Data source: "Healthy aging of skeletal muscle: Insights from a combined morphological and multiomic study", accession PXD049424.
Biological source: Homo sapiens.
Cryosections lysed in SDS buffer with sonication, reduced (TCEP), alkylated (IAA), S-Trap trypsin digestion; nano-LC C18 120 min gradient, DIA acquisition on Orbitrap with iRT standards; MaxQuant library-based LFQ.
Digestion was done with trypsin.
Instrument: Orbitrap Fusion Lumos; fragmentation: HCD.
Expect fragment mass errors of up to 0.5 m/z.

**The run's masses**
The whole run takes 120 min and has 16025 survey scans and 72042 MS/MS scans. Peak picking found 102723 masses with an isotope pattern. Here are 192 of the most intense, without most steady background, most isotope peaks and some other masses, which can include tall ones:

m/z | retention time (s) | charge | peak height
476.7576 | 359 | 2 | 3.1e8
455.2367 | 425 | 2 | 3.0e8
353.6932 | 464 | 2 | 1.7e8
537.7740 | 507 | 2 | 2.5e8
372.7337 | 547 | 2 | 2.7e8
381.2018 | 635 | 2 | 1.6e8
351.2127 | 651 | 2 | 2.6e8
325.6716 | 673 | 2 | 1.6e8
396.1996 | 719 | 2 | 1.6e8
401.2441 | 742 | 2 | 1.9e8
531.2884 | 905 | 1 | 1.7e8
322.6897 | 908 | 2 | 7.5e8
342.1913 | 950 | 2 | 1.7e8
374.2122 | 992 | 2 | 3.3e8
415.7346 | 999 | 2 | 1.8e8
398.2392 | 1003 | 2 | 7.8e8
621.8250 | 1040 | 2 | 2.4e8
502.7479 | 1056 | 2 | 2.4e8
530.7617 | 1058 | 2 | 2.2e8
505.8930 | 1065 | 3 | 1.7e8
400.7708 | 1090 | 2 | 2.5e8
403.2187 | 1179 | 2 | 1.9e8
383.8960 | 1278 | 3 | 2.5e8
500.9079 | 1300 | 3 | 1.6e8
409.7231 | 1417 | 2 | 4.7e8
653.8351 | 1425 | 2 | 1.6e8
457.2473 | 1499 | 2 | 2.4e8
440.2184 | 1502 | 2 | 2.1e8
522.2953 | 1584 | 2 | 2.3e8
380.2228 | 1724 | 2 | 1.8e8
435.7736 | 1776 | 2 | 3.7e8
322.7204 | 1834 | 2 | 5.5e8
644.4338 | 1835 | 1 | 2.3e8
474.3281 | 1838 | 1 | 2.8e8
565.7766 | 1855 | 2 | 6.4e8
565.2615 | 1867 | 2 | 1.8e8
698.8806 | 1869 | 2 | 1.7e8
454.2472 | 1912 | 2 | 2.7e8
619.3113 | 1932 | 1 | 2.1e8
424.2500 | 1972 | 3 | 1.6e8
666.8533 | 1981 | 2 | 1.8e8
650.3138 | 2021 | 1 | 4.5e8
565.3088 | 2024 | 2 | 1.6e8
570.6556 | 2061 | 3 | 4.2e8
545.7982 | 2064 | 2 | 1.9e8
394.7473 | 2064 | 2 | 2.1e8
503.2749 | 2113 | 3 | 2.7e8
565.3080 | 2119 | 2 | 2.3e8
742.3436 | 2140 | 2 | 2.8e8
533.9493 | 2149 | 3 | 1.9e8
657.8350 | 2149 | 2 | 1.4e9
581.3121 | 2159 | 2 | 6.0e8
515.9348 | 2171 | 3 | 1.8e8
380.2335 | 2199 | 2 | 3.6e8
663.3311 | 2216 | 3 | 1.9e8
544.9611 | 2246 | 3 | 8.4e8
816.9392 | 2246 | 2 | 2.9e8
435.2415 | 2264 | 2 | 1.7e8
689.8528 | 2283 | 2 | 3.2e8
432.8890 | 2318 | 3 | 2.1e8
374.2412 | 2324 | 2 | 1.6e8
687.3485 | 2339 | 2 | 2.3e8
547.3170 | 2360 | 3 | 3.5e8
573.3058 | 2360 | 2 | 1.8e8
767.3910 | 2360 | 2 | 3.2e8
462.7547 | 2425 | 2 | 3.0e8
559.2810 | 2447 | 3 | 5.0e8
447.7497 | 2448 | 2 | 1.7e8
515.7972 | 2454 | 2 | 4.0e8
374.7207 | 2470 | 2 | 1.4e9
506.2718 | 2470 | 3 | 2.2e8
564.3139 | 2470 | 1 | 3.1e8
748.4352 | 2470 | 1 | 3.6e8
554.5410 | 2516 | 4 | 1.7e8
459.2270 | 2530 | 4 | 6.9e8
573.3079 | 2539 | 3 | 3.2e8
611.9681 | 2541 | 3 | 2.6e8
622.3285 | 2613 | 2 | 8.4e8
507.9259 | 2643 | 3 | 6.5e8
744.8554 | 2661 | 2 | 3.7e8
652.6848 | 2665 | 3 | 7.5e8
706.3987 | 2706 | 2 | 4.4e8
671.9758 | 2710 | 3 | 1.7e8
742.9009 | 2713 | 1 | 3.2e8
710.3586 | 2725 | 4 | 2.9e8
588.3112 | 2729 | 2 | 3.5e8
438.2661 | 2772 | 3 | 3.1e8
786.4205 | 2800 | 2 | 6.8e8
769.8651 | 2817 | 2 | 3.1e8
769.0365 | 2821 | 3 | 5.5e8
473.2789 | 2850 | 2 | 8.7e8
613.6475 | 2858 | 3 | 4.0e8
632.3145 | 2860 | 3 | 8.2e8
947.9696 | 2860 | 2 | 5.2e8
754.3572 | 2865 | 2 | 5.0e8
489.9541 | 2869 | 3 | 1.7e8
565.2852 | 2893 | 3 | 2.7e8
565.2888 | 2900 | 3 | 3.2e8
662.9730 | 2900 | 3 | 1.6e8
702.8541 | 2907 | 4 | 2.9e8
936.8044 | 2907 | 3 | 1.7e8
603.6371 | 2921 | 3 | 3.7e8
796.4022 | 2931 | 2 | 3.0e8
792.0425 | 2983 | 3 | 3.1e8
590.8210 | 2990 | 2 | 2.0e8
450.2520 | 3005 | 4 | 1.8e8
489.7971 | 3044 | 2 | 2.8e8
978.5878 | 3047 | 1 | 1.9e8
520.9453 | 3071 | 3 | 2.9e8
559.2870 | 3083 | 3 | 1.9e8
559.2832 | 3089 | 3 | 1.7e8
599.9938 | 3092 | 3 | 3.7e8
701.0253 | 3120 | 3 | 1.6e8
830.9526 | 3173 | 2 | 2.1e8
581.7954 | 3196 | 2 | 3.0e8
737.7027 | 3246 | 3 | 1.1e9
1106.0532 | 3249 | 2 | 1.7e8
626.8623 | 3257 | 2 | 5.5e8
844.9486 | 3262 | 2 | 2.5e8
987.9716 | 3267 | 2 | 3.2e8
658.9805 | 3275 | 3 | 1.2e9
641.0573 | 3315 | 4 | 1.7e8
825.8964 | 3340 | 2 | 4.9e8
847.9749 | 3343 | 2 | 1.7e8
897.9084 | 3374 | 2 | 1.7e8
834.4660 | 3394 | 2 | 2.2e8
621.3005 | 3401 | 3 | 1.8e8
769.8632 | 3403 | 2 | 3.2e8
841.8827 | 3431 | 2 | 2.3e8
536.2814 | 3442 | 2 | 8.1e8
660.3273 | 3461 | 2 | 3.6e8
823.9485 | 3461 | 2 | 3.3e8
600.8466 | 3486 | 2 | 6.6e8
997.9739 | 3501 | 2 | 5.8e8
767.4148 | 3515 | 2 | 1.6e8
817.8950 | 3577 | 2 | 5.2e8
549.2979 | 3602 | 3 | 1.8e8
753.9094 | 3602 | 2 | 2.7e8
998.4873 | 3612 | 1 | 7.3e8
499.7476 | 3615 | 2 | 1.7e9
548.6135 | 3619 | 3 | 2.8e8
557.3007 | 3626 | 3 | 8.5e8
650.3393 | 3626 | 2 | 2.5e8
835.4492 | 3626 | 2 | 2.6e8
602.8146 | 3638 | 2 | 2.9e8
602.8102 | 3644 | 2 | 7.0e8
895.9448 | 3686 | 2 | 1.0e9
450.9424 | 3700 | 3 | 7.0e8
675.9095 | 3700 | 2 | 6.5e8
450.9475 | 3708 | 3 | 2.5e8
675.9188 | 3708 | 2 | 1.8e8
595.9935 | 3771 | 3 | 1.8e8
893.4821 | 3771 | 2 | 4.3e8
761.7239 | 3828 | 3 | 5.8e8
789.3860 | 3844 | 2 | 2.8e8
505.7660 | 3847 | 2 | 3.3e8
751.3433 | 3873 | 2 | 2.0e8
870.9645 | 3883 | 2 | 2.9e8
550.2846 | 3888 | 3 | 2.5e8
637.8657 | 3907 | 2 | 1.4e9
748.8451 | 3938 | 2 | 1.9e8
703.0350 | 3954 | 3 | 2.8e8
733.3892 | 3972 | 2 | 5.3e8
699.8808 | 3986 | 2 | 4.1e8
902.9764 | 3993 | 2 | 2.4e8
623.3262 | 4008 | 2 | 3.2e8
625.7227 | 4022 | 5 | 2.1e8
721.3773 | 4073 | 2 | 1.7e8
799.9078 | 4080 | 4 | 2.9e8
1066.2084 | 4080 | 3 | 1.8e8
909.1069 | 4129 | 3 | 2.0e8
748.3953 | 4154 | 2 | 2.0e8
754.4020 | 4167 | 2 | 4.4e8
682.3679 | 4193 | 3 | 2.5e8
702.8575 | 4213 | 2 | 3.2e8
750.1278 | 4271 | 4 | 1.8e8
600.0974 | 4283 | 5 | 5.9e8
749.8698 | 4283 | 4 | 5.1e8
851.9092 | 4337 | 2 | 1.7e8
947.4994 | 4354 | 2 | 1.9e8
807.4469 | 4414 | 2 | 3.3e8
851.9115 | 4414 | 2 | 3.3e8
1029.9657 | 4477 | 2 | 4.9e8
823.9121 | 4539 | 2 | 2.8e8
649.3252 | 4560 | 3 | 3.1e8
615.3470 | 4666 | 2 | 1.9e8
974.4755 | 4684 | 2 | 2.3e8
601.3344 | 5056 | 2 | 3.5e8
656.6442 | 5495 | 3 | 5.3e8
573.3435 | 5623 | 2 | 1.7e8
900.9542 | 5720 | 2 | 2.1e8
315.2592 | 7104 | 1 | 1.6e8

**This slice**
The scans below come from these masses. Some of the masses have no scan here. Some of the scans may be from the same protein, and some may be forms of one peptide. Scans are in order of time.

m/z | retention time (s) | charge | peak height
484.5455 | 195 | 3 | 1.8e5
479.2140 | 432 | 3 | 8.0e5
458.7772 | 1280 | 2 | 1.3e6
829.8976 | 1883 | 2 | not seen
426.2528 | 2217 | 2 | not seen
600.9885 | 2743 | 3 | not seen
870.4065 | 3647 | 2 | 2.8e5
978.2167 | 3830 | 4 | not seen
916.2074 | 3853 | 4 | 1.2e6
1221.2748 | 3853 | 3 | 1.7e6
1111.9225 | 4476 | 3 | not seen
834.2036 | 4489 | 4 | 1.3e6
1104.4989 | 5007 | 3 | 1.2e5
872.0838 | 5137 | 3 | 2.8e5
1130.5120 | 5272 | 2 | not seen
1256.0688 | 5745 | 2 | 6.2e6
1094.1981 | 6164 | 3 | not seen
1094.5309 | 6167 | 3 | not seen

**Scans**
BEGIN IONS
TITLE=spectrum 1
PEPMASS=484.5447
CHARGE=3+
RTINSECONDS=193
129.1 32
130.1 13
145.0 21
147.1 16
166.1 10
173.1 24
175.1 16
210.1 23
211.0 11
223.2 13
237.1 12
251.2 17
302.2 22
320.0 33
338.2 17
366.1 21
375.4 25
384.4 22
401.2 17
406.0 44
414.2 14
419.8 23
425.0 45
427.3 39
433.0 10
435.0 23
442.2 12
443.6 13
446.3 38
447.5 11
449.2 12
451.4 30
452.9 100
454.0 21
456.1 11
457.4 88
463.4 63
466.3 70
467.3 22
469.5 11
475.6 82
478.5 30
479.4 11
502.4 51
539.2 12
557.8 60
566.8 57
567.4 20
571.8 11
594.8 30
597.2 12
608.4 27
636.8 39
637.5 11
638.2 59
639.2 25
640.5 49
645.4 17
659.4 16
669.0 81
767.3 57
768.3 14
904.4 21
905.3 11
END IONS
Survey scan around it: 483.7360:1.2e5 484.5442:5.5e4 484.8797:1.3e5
Potential peptides:
1) DGM[Oxidation]EVHEGDKYR [0.99]
Annotated peaks: y1+ +R 175.1, y2+ +Y 338.2, y3+ +K 466.3, y5+ +GD 638.2, y6+ +E 767.3, y6++ 384.4, y7+ +H 904.4, y7++ 452.9, y8++ +V 502.4, y9++ +E 566.8, y10++ +M[Oxidation] 640.5, y11++ +G 669.0, y11+++ 446.3, b2+ +DG 173.1, b3+ +M[Oxidation] 320.0, b10++ 557.8, a2+ 145.0, y10+++ or b8-H2O++ 427.3, b4+ or y3-NH3+ 449.2, prec-H2O+++ 478.5, y3+ isotope 467.3, y6+ isotope 768.3, y7+ isotope 905.3

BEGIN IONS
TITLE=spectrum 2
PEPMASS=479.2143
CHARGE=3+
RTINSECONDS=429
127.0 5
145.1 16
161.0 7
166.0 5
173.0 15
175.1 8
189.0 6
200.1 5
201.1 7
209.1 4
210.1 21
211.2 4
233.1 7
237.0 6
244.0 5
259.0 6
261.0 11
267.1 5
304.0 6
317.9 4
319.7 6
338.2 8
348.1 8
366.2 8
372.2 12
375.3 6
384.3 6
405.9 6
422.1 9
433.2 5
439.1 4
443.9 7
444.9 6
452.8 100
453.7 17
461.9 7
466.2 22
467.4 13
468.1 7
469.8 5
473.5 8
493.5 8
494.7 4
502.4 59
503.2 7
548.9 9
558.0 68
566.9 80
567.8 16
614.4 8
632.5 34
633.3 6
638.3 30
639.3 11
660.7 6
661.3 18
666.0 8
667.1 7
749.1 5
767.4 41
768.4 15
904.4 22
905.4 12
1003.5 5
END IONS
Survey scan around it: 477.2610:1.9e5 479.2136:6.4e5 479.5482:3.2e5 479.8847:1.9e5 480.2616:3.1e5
Against scan 1, this peptide measures about 15.99 Da lighter. Shared peaks include that scan's y3+, y5+, y6+, y6++, y7+, y7++, y8++ and y9++. Shifted by that mass, divided by the ion's charge: scan 1's b3+ to 304.0, y10++ to 632.5.
Potential peptides:
1) DGMEVHEGDKYR [0.99]
Annotated peaks: y1+ +R 175.1, y2+ +Y 338.2, y3+ +K 466.2, y5+ +GD 638.3, y5++ 319.7, y6+ +E 767.4, y6++ 384.3, y7+ +H 904.4, y7++ 452.8, y8+ +V 1003.5, y8++ 502.4, y9++ +E 566.9, y10++ +M 632.5, y10+++ 422.1, b2+ +DG 173.0, b3+ +M 304.0, b4+ +E 433.2, a2+ 145.1, y5+ isotope 639.3, y6+ isotope 768.4, y7+ isotope 905.4

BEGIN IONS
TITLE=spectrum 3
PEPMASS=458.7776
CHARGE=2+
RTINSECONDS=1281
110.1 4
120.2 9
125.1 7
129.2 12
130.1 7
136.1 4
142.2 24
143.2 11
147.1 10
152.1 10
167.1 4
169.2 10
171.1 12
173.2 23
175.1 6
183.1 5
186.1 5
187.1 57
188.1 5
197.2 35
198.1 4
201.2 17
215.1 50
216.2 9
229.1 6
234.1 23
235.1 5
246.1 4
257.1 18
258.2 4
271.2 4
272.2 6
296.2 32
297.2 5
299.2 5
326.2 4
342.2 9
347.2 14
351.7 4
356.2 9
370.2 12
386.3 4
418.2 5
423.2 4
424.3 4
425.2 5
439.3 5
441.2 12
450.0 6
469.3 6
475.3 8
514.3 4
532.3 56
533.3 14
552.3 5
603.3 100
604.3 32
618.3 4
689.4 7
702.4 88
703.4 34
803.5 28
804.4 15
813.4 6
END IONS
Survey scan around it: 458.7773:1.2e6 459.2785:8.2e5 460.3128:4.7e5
Potential peptides:
1) LTVAGGAISK [0.99]
Annotated peaks: y1+ +K 147.1, y2+ +S 234.1, y3+ +I 347.2, y4+ +A 418.2, y5+ +G 475.3, y6+ +G 532.3, y7+ +A 603.3, y8+ +V 702.4, y8++ 351.7, y9+ +T 803.5, b2+ +LT 215.1, y1-H2O+ 129.2, y6-H2O+ 514.3, b2-H2O+ 197.2, b3-H2O+ 296.2, b5-H2O+ 424.3, b7-H2O+ 552.3, a2+ 187.1, y6+ isotope 533.3, y7+ isotope 604.3, y8+ isotope 703.4, y9+ isotope 804.4

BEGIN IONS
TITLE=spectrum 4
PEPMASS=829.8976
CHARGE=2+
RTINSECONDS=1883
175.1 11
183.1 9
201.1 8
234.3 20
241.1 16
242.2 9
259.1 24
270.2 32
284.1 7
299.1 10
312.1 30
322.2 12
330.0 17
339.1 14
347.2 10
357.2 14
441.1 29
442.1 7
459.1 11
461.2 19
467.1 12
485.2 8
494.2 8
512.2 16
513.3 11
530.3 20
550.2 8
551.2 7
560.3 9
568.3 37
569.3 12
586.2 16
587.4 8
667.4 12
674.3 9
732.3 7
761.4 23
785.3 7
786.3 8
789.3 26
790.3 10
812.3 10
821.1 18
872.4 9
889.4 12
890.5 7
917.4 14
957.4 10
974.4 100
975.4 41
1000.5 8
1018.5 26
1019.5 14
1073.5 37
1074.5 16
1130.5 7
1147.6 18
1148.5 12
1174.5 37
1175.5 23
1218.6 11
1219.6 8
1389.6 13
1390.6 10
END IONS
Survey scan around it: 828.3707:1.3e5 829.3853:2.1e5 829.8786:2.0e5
Potential peptides:
1) [Formyl]-IQSQTVGQGSDAHFR [0.90]
Annotated peaks: y1+ +R 175.1, y2+ +F 322.2, y3+ +H 459.1, y4+ +A 530.3, y6+ +SD 732.3, y7+ +G 789.3, y8+ +Q 917.4, y9+ +G 974.4, y10+ +V 1073.5, y11+ +T 1174.5, y13+ +SQ 1389.6, b2+ +[Formyl]-IQ 270.2, b3+ +S 357.2, b4+ +Q 485.2, b5+ +T 586.2, y3-H2O+ 441.1, y4-H2O+ 512.2, y9-NH3+ 957.4, b3-H2O+ 339.1, b5-H2O+ 568.3, b6-H2O+ 667.4, prec-H2O++ 821.1, y7+ isotope 790.3, y9+ isotope 975.4, y10+ isotope 1074.5, y11+ isotope 1175.5, y13+ isotope 1390.6

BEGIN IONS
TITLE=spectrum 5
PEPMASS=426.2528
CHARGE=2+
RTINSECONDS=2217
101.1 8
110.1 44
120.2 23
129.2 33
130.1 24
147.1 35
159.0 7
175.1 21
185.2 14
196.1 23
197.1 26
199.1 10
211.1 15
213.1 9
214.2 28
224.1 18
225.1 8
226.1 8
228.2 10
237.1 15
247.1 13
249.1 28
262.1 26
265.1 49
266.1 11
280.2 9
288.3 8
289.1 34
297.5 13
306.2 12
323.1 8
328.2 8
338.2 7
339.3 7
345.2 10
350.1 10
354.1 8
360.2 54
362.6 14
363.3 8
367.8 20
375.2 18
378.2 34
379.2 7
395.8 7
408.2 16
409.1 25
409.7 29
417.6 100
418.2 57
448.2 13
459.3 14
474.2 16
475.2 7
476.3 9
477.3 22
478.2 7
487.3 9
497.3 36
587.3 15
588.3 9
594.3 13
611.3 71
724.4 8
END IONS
Potential peptides:
1) [Formyl]-VHIVIDK [0.85]
2) something else [0.15]
Annotated peaks: y1+ +K 147.1, y2+ +D 262.1, y3+ +I 375.2, y4+ +V 474.2, y5+ +I 587.3, y6+ +H 724.4, b2+ +[Formyl]-VH 265.1, b3+ +I 378.2, b4+ +V 477.3, b2-H2O+ 247.1, b3-H2O+ 360.2, b4-H2O+ 459.3, a2+ 237.1, a3+ 350.1, prec-H2O++ 417.6, prec-NH3++ 418.2, imm H 110.1, b3+ isotope 379.2, b4+ isotope 478.2

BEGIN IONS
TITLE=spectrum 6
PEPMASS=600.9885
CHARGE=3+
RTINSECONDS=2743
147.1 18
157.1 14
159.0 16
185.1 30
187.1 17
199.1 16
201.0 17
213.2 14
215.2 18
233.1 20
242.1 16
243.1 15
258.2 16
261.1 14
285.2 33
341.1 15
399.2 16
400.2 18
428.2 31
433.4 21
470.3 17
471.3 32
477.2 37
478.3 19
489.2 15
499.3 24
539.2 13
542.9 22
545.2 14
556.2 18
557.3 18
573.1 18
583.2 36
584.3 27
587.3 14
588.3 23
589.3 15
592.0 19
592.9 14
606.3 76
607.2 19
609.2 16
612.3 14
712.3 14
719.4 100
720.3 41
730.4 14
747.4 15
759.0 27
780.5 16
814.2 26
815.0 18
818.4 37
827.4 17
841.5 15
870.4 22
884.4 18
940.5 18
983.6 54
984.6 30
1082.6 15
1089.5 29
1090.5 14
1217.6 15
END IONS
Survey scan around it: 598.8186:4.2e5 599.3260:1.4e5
Potential peptides:
1) GVQWIKN[Deamidated]GVVLESNEK [0.98]
Annotated peaks: y1+ +K 147.1, y4+ +SNE 477.2, y5+ +E 606.3, y6+ +L 719.4, y7+ +V 818.4, y10+ +N[Deamidated]GV 1089.5, y10++ 545.2, y11+ +K 1217.6, y11++ 609.2, y13++ +WI 759.0, b2+ +GV 157.1, b3+ +Q 285.2, b4+ +W 471.3, b6+ +IK 712.3, b7+ +N[Deamidated] 827.4, b8+ +G 884.4, b9+ +V 983.6, b10+ +V 1082.6, y2-H2O+ 258.2, y5-H2O+ 588.3, imm W 159.0, y5+ isotope 607.2, y6+ isotope 720.3, b9+ isotope 984.6, y10+ isotope 1090.5

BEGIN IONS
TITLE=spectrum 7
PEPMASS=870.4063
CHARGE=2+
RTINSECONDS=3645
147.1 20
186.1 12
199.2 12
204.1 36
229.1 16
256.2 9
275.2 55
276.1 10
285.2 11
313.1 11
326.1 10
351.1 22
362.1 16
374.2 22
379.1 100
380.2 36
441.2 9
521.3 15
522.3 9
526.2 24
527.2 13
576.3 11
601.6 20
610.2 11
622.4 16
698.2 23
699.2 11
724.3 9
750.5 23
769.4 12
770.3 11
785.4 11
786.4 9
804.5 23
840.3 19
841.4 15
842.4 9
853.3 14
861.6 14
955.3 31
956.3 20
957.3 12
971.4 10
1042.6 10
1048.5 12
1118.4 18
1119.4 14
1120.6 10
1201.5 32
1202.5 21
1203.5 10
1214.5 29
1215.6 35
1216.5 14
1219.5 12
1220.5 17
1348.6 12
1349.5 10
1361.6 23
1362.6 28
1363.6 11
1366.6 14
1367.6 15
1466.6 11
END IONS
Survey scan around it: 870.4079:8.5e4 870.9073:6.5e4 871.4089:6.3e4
Potential peptides:
1) [Formyl]-NVHFGDAADYTFVAGK [0.65]
2) something else [0.35]
Annotated peaks: y1+ +K 147.1, y2+ +G 204.1, y3+ +A 275.2, y4+ +V 374.2, y5+ +F 521.3, y6+ +T 622.4, y7+ +Y 785.4, y9+ +AD 971.4, y10+ +A 1042.6, y12+ +GD 1214.5, y13+ +F 1361.6, b3+ +[Formyl]-NVH 379.1, b4+ +F 526.2, b6+ +GD 698.2, b7+ +A 769.4, b8+ +A 840.3, b9+ +D 955.3, b10+ +Y 1118.4, b11+ +T 1219.5, b11++ 610.2, b12+ +F 1366.6, y2-H2O+ 186.1, b3-NH3+ 362.1, b11-H2O+ 1201.5, b12-H2O+ 1348.6, a3+ 351.1, prec-H2O++ 861.6, b3+ isotope 380.2, b6+ isotope 699.2, b9+ isotope 956.3, b10+ isotope 1119.4, b12+ isotope 1367.6

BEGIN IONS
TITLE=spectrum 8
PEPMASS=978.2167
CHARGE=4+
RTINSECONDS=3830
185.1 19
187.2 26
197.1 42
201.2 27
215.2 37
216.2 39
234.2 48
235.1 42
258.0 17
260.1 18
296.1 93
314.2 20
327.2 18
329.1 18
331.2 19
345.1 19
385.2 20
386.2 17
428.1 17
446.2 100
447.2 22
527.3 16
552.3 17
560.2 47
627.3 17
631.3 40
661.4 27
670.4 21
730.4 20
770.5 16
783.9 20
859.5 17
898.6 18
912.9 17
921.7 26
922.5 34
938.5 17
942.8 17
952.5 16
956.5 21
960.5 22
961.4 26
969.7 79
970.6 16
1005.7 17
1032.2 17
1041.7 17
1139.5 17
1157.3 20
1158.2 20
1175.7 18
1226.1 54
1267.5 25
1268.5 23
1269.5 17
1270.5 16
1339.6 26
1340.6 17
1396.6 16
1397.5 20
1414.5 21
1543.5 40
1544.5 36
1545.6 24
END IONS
Potential peptides:
1) LTVAGGAISKPLTDQTVAESQEAVFEC[Glutathione]EVANPDSK [0.90]
Annotated peaks: y2+ +SK 234.2, y4+ +PD 446.2, y5+ +N 560.2, y6+ +A 631.3, y7+ +V 730.4, y8+ +E 859.5, y9+ +C[Glutathione] 1267.5, y10+ +E 1396.6, y11+ +F 1543.5, b2+ +LT 215.2, b3+ +V 314.2, b4+ +A 385.2, b9+ 770.5, b10+ +K 898.6, y3-H2O+ 331.2, b2-H2O+ 197.1, b3-H2O+ 296.1, b7-H2O+ 552.3, a2+ 187.2, y4+ isotope 447.2, y9+ isotope 1268.5, y11+ isotope 1544.5

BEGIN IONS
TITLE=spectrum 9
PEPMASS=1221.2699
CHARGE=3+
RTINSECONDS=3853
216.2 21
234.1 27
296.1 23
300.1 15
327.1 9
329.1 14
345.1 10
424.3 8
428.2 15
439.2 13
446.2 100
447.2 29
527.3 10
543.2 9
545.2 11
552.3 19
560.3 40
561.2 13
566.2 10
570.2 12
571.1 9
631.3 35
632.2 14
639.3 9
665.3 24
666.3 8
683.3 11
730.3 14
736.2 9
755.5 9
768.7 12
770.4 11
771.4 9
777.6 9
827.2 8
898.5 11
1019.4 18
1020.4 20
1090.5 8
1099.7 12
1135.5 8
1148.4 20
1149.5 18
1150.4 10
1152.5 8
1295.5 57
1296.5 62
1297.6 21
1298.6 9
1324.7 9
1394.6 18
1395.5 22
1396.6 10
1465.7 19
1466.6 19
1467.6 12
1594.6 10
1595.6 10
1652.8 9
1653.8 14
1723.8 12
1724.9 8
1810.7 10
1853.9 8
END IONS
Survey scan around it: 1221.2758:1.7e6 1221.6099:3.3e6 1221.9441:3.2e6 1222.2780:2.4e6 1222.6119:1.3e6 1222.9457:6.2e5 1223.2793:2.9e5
Against scan 8, the neutral mass is about 248.05 Da lighter. Recurring here: that scan's b9+, b10+, y2+, y4+, y5+, y6+ and y7+. Moved by the same mass: that scan's y9+ to 1019.4, y10+ to 1148.4, y11+ to 1295.5.
Potential peptides:
1) LTVAGGAISKPLTDQTVAESQEAVFEC[Carbamidomethyl]EVANPDSK [0.99]
Annotated peaks: y2+ +SK 234.1, y4+ +PD 446.2, y5+ +N 560.3, y6+ +A 631.3, y7+ +V 730.3, y9+ +C[Carbamidomethyl]E 1019.4, y10+ +E 1148.4, y11+ +F 1295.5, y12+ +V 1394.6, y13+ +A 1465.7, y14+ +E 1594.6, b7+ 570.2, b8+ +I 683.3, b9+ +S 770.4, b10+ +K 898.5, b14+ 1324.7, b16++ +QT 777.6, b17+ +V 1652.8, b17++ 827.2, y2-H2O+ 216.2, y4-H2O+ 428.2, y5-NH3+ 543.2, b3-H2O+ 296.1, b5-H2O+ 424.3, b7-H2O+ 552.3, b8-H2O+ 665.3, y4+ isotope 447.2, y5+ isotope 561.2, y6+ isotope 632.2, b8-H2O+ isotope 666.3, y10+ isotope 1149.5, y14+ isotope 1595.6

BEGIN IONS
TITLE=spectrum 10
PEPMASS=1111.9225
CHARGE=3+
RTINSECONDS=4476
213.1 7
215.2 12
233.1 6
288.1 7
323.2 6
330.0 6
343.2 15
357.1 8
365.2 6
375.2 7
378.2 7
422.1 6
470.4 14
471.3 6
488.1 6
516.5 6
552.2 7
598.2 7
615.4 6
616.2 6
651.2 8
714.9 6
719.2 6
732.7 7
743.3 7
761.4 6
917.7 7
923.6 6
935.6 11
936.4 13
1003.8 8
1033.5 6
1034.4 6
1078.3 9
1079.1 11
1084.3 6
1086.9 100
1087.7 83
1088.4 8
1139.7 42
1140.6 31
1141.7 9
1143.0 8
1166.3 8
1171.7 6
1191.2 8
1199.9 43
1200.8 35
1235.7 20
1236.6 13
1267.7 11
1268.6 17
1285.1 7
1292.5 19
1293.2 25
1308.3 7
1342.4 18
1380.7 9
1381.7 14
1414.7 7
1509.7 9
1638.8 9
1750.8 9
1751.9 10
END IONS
Potential peptides:
1) SSVTLYVNAPEPPQVLQELQ[Deamidated]PVTVQSGKPAR [0.50]
2) SSVTLYVNAPEPPQVLQ[Deamidated]ELQPVTVQSGKPAR [0.25]
3) something else [0.25]
Annotated peaks under the best match: y3+ +PAR 343.2, y6+ +SGK 615.4, y7+ +Q 743.3, y11+ 1139.7, y12+ +Q[Deamidated] 1268.6, y13+ +L 1381.7, y15+ +QE 1638.8, y20++ 1086.9, y22++ +PE 1199.9, y23++ +A 1235.7, y24++ +N 1292.5, y25++ +V 1342.4, b4+ 375.2, b5+ +L 488.1, b6+ +Y 651.2, b9+ +VNA 935.6, b19++ 1033.5, y6-NH3+ 598.2, y20-H2O++ 1078.3, y22-H2O++ 1191.2, y26-H2O++ 1414.7, b4-H2O+ 357.1, b5-H2O+ 470.4, y11+ isotope 1140.6

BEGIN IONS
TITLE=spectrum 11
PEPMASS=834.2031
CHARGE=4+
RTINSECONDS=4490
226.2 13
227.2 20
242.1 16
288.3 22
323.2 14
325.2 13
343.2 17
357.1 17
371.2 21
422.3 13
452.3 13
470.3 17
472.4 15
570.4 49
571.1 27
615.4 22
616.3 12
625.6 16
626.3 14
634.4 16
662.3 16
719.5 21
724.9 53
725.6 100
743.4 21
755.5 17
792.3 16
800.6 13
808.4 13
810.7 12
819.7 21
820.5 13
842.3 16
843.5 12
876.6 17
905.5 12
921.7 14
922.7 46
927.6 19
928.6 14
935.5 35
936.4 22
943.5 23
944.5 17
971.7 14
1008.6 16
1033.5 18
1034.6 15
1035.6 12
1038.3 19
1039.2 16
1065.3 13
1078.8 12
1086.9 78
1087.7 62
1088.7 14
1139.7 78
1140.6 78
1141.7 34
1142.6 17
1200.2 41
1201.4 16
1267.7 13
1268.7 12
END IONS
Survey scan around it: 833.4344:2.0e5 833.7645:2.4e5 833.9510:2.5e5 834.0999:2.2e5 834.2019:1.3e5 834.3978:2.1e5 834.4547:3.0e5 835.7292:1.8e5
Potential peptides:
1) SSVTLYVNAPEPPQVLQELQPVTVQSGKPAR isolated at M+1 [0.75]
2) SSVTLYVNAPEPPQVLQ[Deamidated]ELQPVTVQSGKPAR [0.10]
3) something else [0.15]
Annotated peaks under the best match: y3+ +PAR 343.2, y6+ +SGK 615.4, y7+ +Q 743.4, y9+ +TV 943.5, y9++ 472.4, y11+ +PV 1139.7, y11++ 570.4, y12+ +Q 1267.7, y14++ +EL 755.5, y15++ +Q 819.7, y19++ 1038.3, y20++ +P 1086.9, y20+++ 724.9, b9+ 935.5, b19++ 1033.5, y3-H2O+ 325.2, b4-H2O+ 357.1, b5-H2O+ 470.3, y12++ or b6-NH3+ 634.4, b9+ isotope 936.4, y9+ isotope 944.5, y12+ isotope 1268.7

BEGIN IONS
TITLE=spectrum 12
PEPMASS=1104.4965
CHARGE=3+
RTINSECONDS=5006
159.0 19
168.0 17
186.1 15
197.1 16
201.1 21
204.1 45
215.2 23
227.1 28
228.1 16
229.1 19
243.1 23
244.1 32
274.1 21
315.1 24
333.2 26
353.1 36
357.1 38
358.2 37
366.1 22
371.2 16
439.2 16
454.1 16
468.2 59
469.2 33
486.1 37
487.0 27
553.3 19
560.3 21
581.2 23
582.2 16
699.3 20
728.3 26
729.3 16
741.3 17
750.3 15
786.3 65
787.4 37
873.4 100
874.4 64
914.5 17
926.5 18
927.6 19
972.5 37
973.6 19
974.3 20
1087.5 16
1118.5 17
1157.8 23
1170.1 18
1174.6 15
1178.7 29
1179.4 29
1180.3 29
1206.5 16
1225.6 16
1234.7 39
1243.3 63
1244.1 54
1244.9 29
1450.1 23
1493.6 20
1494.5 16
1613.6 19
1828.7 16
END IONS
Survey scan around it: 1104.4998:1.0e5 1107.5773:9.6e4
Potential peptides:
1) ELQDIEVPESYSGELEC[Glutathione]IVSPENIEGK [0.40]
2) something else [0.60]
Annotated peaks: y2+ +GK 204.1, y3+ +E 333.2, y5+ +NI 560.3, y7+ +PE 786.3, y8+ +S 873.4, y9+ +V 972.5, y11+ +C[Glutathione]I 1493.6, y20++ 1243.3, b2+ +EL 243.1, b3+ +Q 371.2, b4+ +D 486.1, b6+ +IE 728.3, y3-H2O+ 315.1, b3-H2O+ 353.1, b4-H2O+ 468.2, b5-H2O+ 581.2, a2+ 215.2, y2-H2O+ or b3++ 186.1, y7+ isotope 787.4, y8+ isotope 874.4, y9+ isotope 973.6, y11+ isotope 1494.5

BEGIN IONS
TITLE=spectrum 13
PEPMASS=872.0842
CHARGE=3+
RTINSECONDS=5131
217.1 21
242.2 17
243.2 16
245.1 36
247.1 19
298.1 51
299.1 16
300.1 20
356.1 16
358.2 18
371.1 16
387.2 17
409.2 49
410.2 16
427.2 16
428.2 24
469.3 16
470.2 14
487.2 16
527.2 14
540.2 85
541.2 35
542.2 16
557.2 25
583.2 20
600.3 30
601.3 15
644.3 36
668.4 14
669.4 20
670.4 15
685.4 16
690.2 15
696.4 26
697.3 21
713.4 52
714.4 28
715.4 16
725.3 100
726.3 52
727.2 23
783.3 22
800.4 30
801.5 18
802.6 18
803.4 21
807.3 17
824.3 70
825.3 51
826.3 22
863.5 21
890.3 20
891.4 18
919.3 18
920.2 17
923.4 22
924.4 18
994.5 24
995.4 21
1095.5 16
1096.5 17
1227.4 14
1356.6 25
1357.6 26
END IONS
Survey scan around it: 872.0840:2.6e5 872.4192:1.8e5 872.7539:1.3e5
Potential peptides:
1) LMLQNISPSDAGEYTAVVGQLEC[Trioxidation]K [0.90]
Annotated peaks: y2+ +C[Trioxidation]K 298.1, y3+ +E 427.2, y4+ +L 540.2, y5+ +Q 668.4, y6+ +G 725.3, y7+ +V 824.3, y8+ +V 923.4, y9+ +A 994.5, y10+ +T 1095.5, b2+ +LM 245.1, b3+ +L 358.2, b5+ +QN 600.3, b6+ +I 713.4, b7+ +S 800.4, b13+ 1356.6, b4-NH3+ 469.3, b5-NH3+ 583.2, b6-NH3+ 696.4, b7-NH3+ 783.3, a2+ 217.1, a6+ or y12-H2O++ 685.4, y4+ isotope 541.2, b5+ isotope 601.3, b6+ isotope 714.4, y6+ isotope 726.3, b7+ isotope 801.5, b13+ isotope 1357.6

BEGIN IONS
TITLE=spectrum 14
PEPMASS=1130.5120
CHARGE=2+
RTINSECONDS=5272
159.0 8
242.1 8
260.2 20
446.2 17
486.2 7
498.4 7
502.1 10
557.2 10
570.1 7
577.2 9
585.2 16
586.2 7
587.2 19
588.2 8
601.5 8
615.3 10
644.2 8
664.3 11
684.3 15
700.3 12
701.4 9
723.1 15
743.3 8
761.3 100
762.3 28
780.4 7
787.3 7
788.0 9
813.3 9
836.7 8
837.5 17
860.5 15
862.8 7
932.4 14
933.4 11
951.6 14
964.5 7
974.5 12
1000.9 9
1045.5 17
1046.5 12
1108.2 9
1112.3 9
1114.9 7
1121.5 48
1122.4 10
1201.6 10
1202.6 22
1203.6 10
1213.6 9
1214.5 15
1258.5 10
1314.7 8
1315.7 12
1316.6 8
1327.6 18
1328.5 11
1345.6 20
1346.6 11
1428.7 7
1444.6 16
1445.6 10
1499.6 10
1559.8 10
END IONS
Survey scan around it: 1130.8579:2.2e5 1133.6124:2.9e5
Potential peptides:
1) TASFEC[Trioxidation]EVSHFNVPSMWLK [0.85]
2) something else [0.15]
Annotated peaks: y3+ +WLK 446.2, y4+ +M 577.2, y5+ +S 664.3, y6+ +P 761.3, y7+ +V 860.5, y8+ +N 974.5, y10+ +HF 1258.5, y11+ +S 1345.6, y12+ +V 1444.6, y12++ 723.1, y13++ +E 787.3, y14++ +C[Trioxidation] 862.8, b10++ 570.1, b11++ +F 644.2, b13+ +NV 1499.6, y6-H2O+ 743.3, y11-H2O+ 1327.6, b3-H2O+ or y2-H2O+ 242.1, y2+ or b3+ 260.2, y16++ or b17++ 1000.9, imm W 159.0, y6+ isotope 762.3, y11-H2O+ isotope 1328.5, y11+ isotope 1346.6, y12+ isotope 1445.6

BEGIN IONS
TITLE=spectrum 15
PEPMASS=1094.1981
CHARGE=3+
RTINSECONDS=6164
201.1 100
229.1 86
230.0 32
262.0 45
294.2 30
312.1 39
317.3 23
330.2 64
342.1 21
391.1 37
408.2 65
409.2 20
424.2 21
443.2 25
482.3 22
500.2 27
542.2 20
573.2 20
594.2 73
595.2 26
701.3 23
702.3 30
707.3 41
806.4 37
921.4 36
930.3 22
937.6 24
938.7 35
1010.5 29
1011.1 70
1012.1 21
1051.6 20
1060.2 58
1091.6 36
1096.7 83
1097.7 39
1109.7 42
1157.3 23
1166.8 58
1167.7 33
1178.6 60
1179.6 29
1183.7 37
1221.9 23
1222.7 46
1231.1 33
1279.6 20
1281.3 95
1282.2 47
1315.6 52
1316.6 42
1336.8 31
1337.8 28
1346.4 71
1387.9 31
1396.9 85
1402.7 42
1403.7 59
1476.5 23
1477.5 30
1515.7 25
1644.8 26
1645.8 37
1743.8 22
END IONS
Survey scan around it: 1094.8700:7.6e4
Potential peptides:
1) DLTC[Carbamidomethyl]TETQNVVFEVELSHSGIDVLWNFK [0.99]
Annotated peaks: y2+ +FK 294.2, y3+ +N 408.2, y4+ +W 594.2, y5+ +L 707.3, y6+ +V 806.4, y7+ +D 921.4, y9+ +GI 1091.6, y10+ +S 1178.6, y11+ +H 1315.6, y12+ +S 1402.7, y13+ +L 1515.7, y14+ +E 1644.8, y15+ +V 1743.8, y17++ +FE 1010.5, y18++ +V 1060.2, y19++ +V 1109.7, y20++ +N 1166.8, y22++ +TQ 1281.3, y25++ +C[Carbamidomethyl]TE 1476.5, b2+ +DL 229.1, b3+ +T 330.2, b3-H2O+ 312.1, b5-H2O+ 573.2, a2+ 201.1, b6-H2O+ or y12++ 702.3, y3+ isotope 409.2, y4+ isotope 595.2, y10+ isotope 1179.6, y11+ isotope 1316.6

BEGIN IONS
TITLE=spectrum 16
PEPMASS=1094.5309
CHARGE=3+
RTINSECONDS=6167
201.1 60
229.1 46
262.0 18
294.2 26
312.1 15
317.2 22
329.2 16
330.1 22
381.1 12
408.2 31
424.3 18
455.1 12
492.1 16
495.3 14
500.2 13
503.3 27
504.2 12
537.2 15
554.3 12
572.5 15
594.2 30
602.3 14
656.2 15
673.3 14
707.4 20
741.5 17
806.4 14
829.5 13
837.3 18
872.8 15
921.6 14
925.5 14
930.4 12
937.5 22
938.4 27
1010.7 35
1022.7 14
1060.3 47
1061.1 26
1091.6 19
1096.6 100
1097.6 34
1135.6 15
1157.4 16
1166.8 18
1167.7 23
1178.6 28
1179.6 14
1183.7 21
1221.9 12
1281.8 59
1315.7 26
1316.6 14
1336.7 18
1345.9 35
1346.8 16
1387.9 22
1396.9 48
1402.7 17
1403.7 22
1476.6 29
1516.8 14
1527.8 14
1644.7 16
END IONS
Potential peptides:
1) DLTC[Carbamidomethyl]TETQ[Deamidated]NVVFEVELSHSGIDVLWNFK [0.35]
2) DLTC[Carbamidomethyl]TETQN[Deamidated]VVFEVELSHSGIDVLWNFK [0.35]
3) something else [0.30]
Annotated peaks under the best match: y2+ +FK 294.2, y3+ +N 408.2, y4+ +W 594.2, y5+ +L 707.4, y6+ +V 806.4, y7+ +D 921.6, y9+ +GI 1091.6, y10+ +S 1178.6, y11+ +H 1315.7, y12+ +S 1402.7, y14+ +EL 1644.7, y15++ +V 872.8, y17++ +FE 1010.7, y18++ +V 1060.3, y20++ +NV 1166.8, y22++ +TQ[Deamidated] 1281.8, y23++ +E 1345.9, y24++ +T 1396.9, y25++ +C[Carbamidomethyl] 1476.6, b2+ +DL 229.1, b3+ +T 330.1, y24-H2O++ 1387.9, b3-H2O+ 312.1, a2+ 201.1, y10+ isotope 1179.6, y11+ isotope 1316.6

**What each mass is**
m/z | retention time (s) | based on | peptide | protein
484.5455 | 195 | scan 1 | DGM[Oxidation]EVHEGDKYR | TTN
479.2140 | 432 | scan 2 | DGMEVHEGDKYR | TTN
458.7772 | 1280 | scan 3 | LTVAGGAISK | TTN
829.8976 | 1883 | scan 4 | [Formyl]-IQSQTVGQGSDAHFR | TTN
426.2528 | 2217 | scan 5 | [Formyl]-VHIVIDK | TTN
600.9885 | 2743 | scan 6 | GVQWIKN[Deamidated]GVVLESNEK | TTN
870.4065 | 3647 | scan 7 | [Formyl]-NVHFGDAADYTFVAGK (uncertain) | TTN, if the peptide is right
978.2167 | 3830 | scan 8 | LTVAGGAISKPLTDQTVAESQEAVFEC[Glutathione]EVANPDSK | TTN
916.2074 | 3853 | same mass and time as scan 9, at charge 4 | LTVAGGAISKPLTDQTVAESQEAVFEC[Carbamidomethyl]EVANPDSK | TTN
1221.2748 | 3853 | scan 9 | LTVAGGAISKPLTDQTVAESQEAVFEC[Carbamidomethyl]EVANPDSK | TTN
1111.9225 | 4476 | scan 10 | SSVTLYVNAPEPPQVLQELQ[Deamidated]PVTVQSGKPAR (only a guess) | TTN, if the peptide is right
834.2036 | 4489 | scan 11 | SSVTLYVNAPEPPQVLQELQPVTVQSGKPAR isolated at M+1 (modification uncertain) | TTN
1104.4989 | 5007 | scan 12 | ELQDIEVPESYSGELEC[Glutathione]IVSPENIEGK (only a guess) | TTN, if the peptide is right
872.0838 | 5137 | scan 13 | LMLQNISPSDAGEYTAVVGQLEC[Trioxidation]K | TTN
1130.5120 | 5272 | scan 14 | TASFEC[Trioxidation]EVSHFNVPSMWLK | TTN
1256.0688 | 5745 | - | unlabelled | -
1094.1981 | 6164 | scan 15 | DLTC[Carbamidomethyl]TETQNVVFEVELSHSGIDVLWNFK | TTN
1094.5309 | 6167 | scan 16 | DLTC[Carbamidomethyl]TETQ[Deamidated]NVVFEVELSHSGIDVLWNFK (only a guess) | TTN, if the peptide is right

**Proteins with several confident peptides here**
- Scans 1, 2, 3, 4, 5, 6, 8, 9, 11, 13, 14 and 15: 10 peptides of Titin (TTN, Q8WZ42). These scans cover residues 2084-2098, 2210-2221, 2401-2407, 2541-2568, 2615-2649, 2737-2752, 2851-2874, 2898-2916 and 3227-3257 of its 34350 residues. Scans 7, 10, 12 and 16 may belong here too.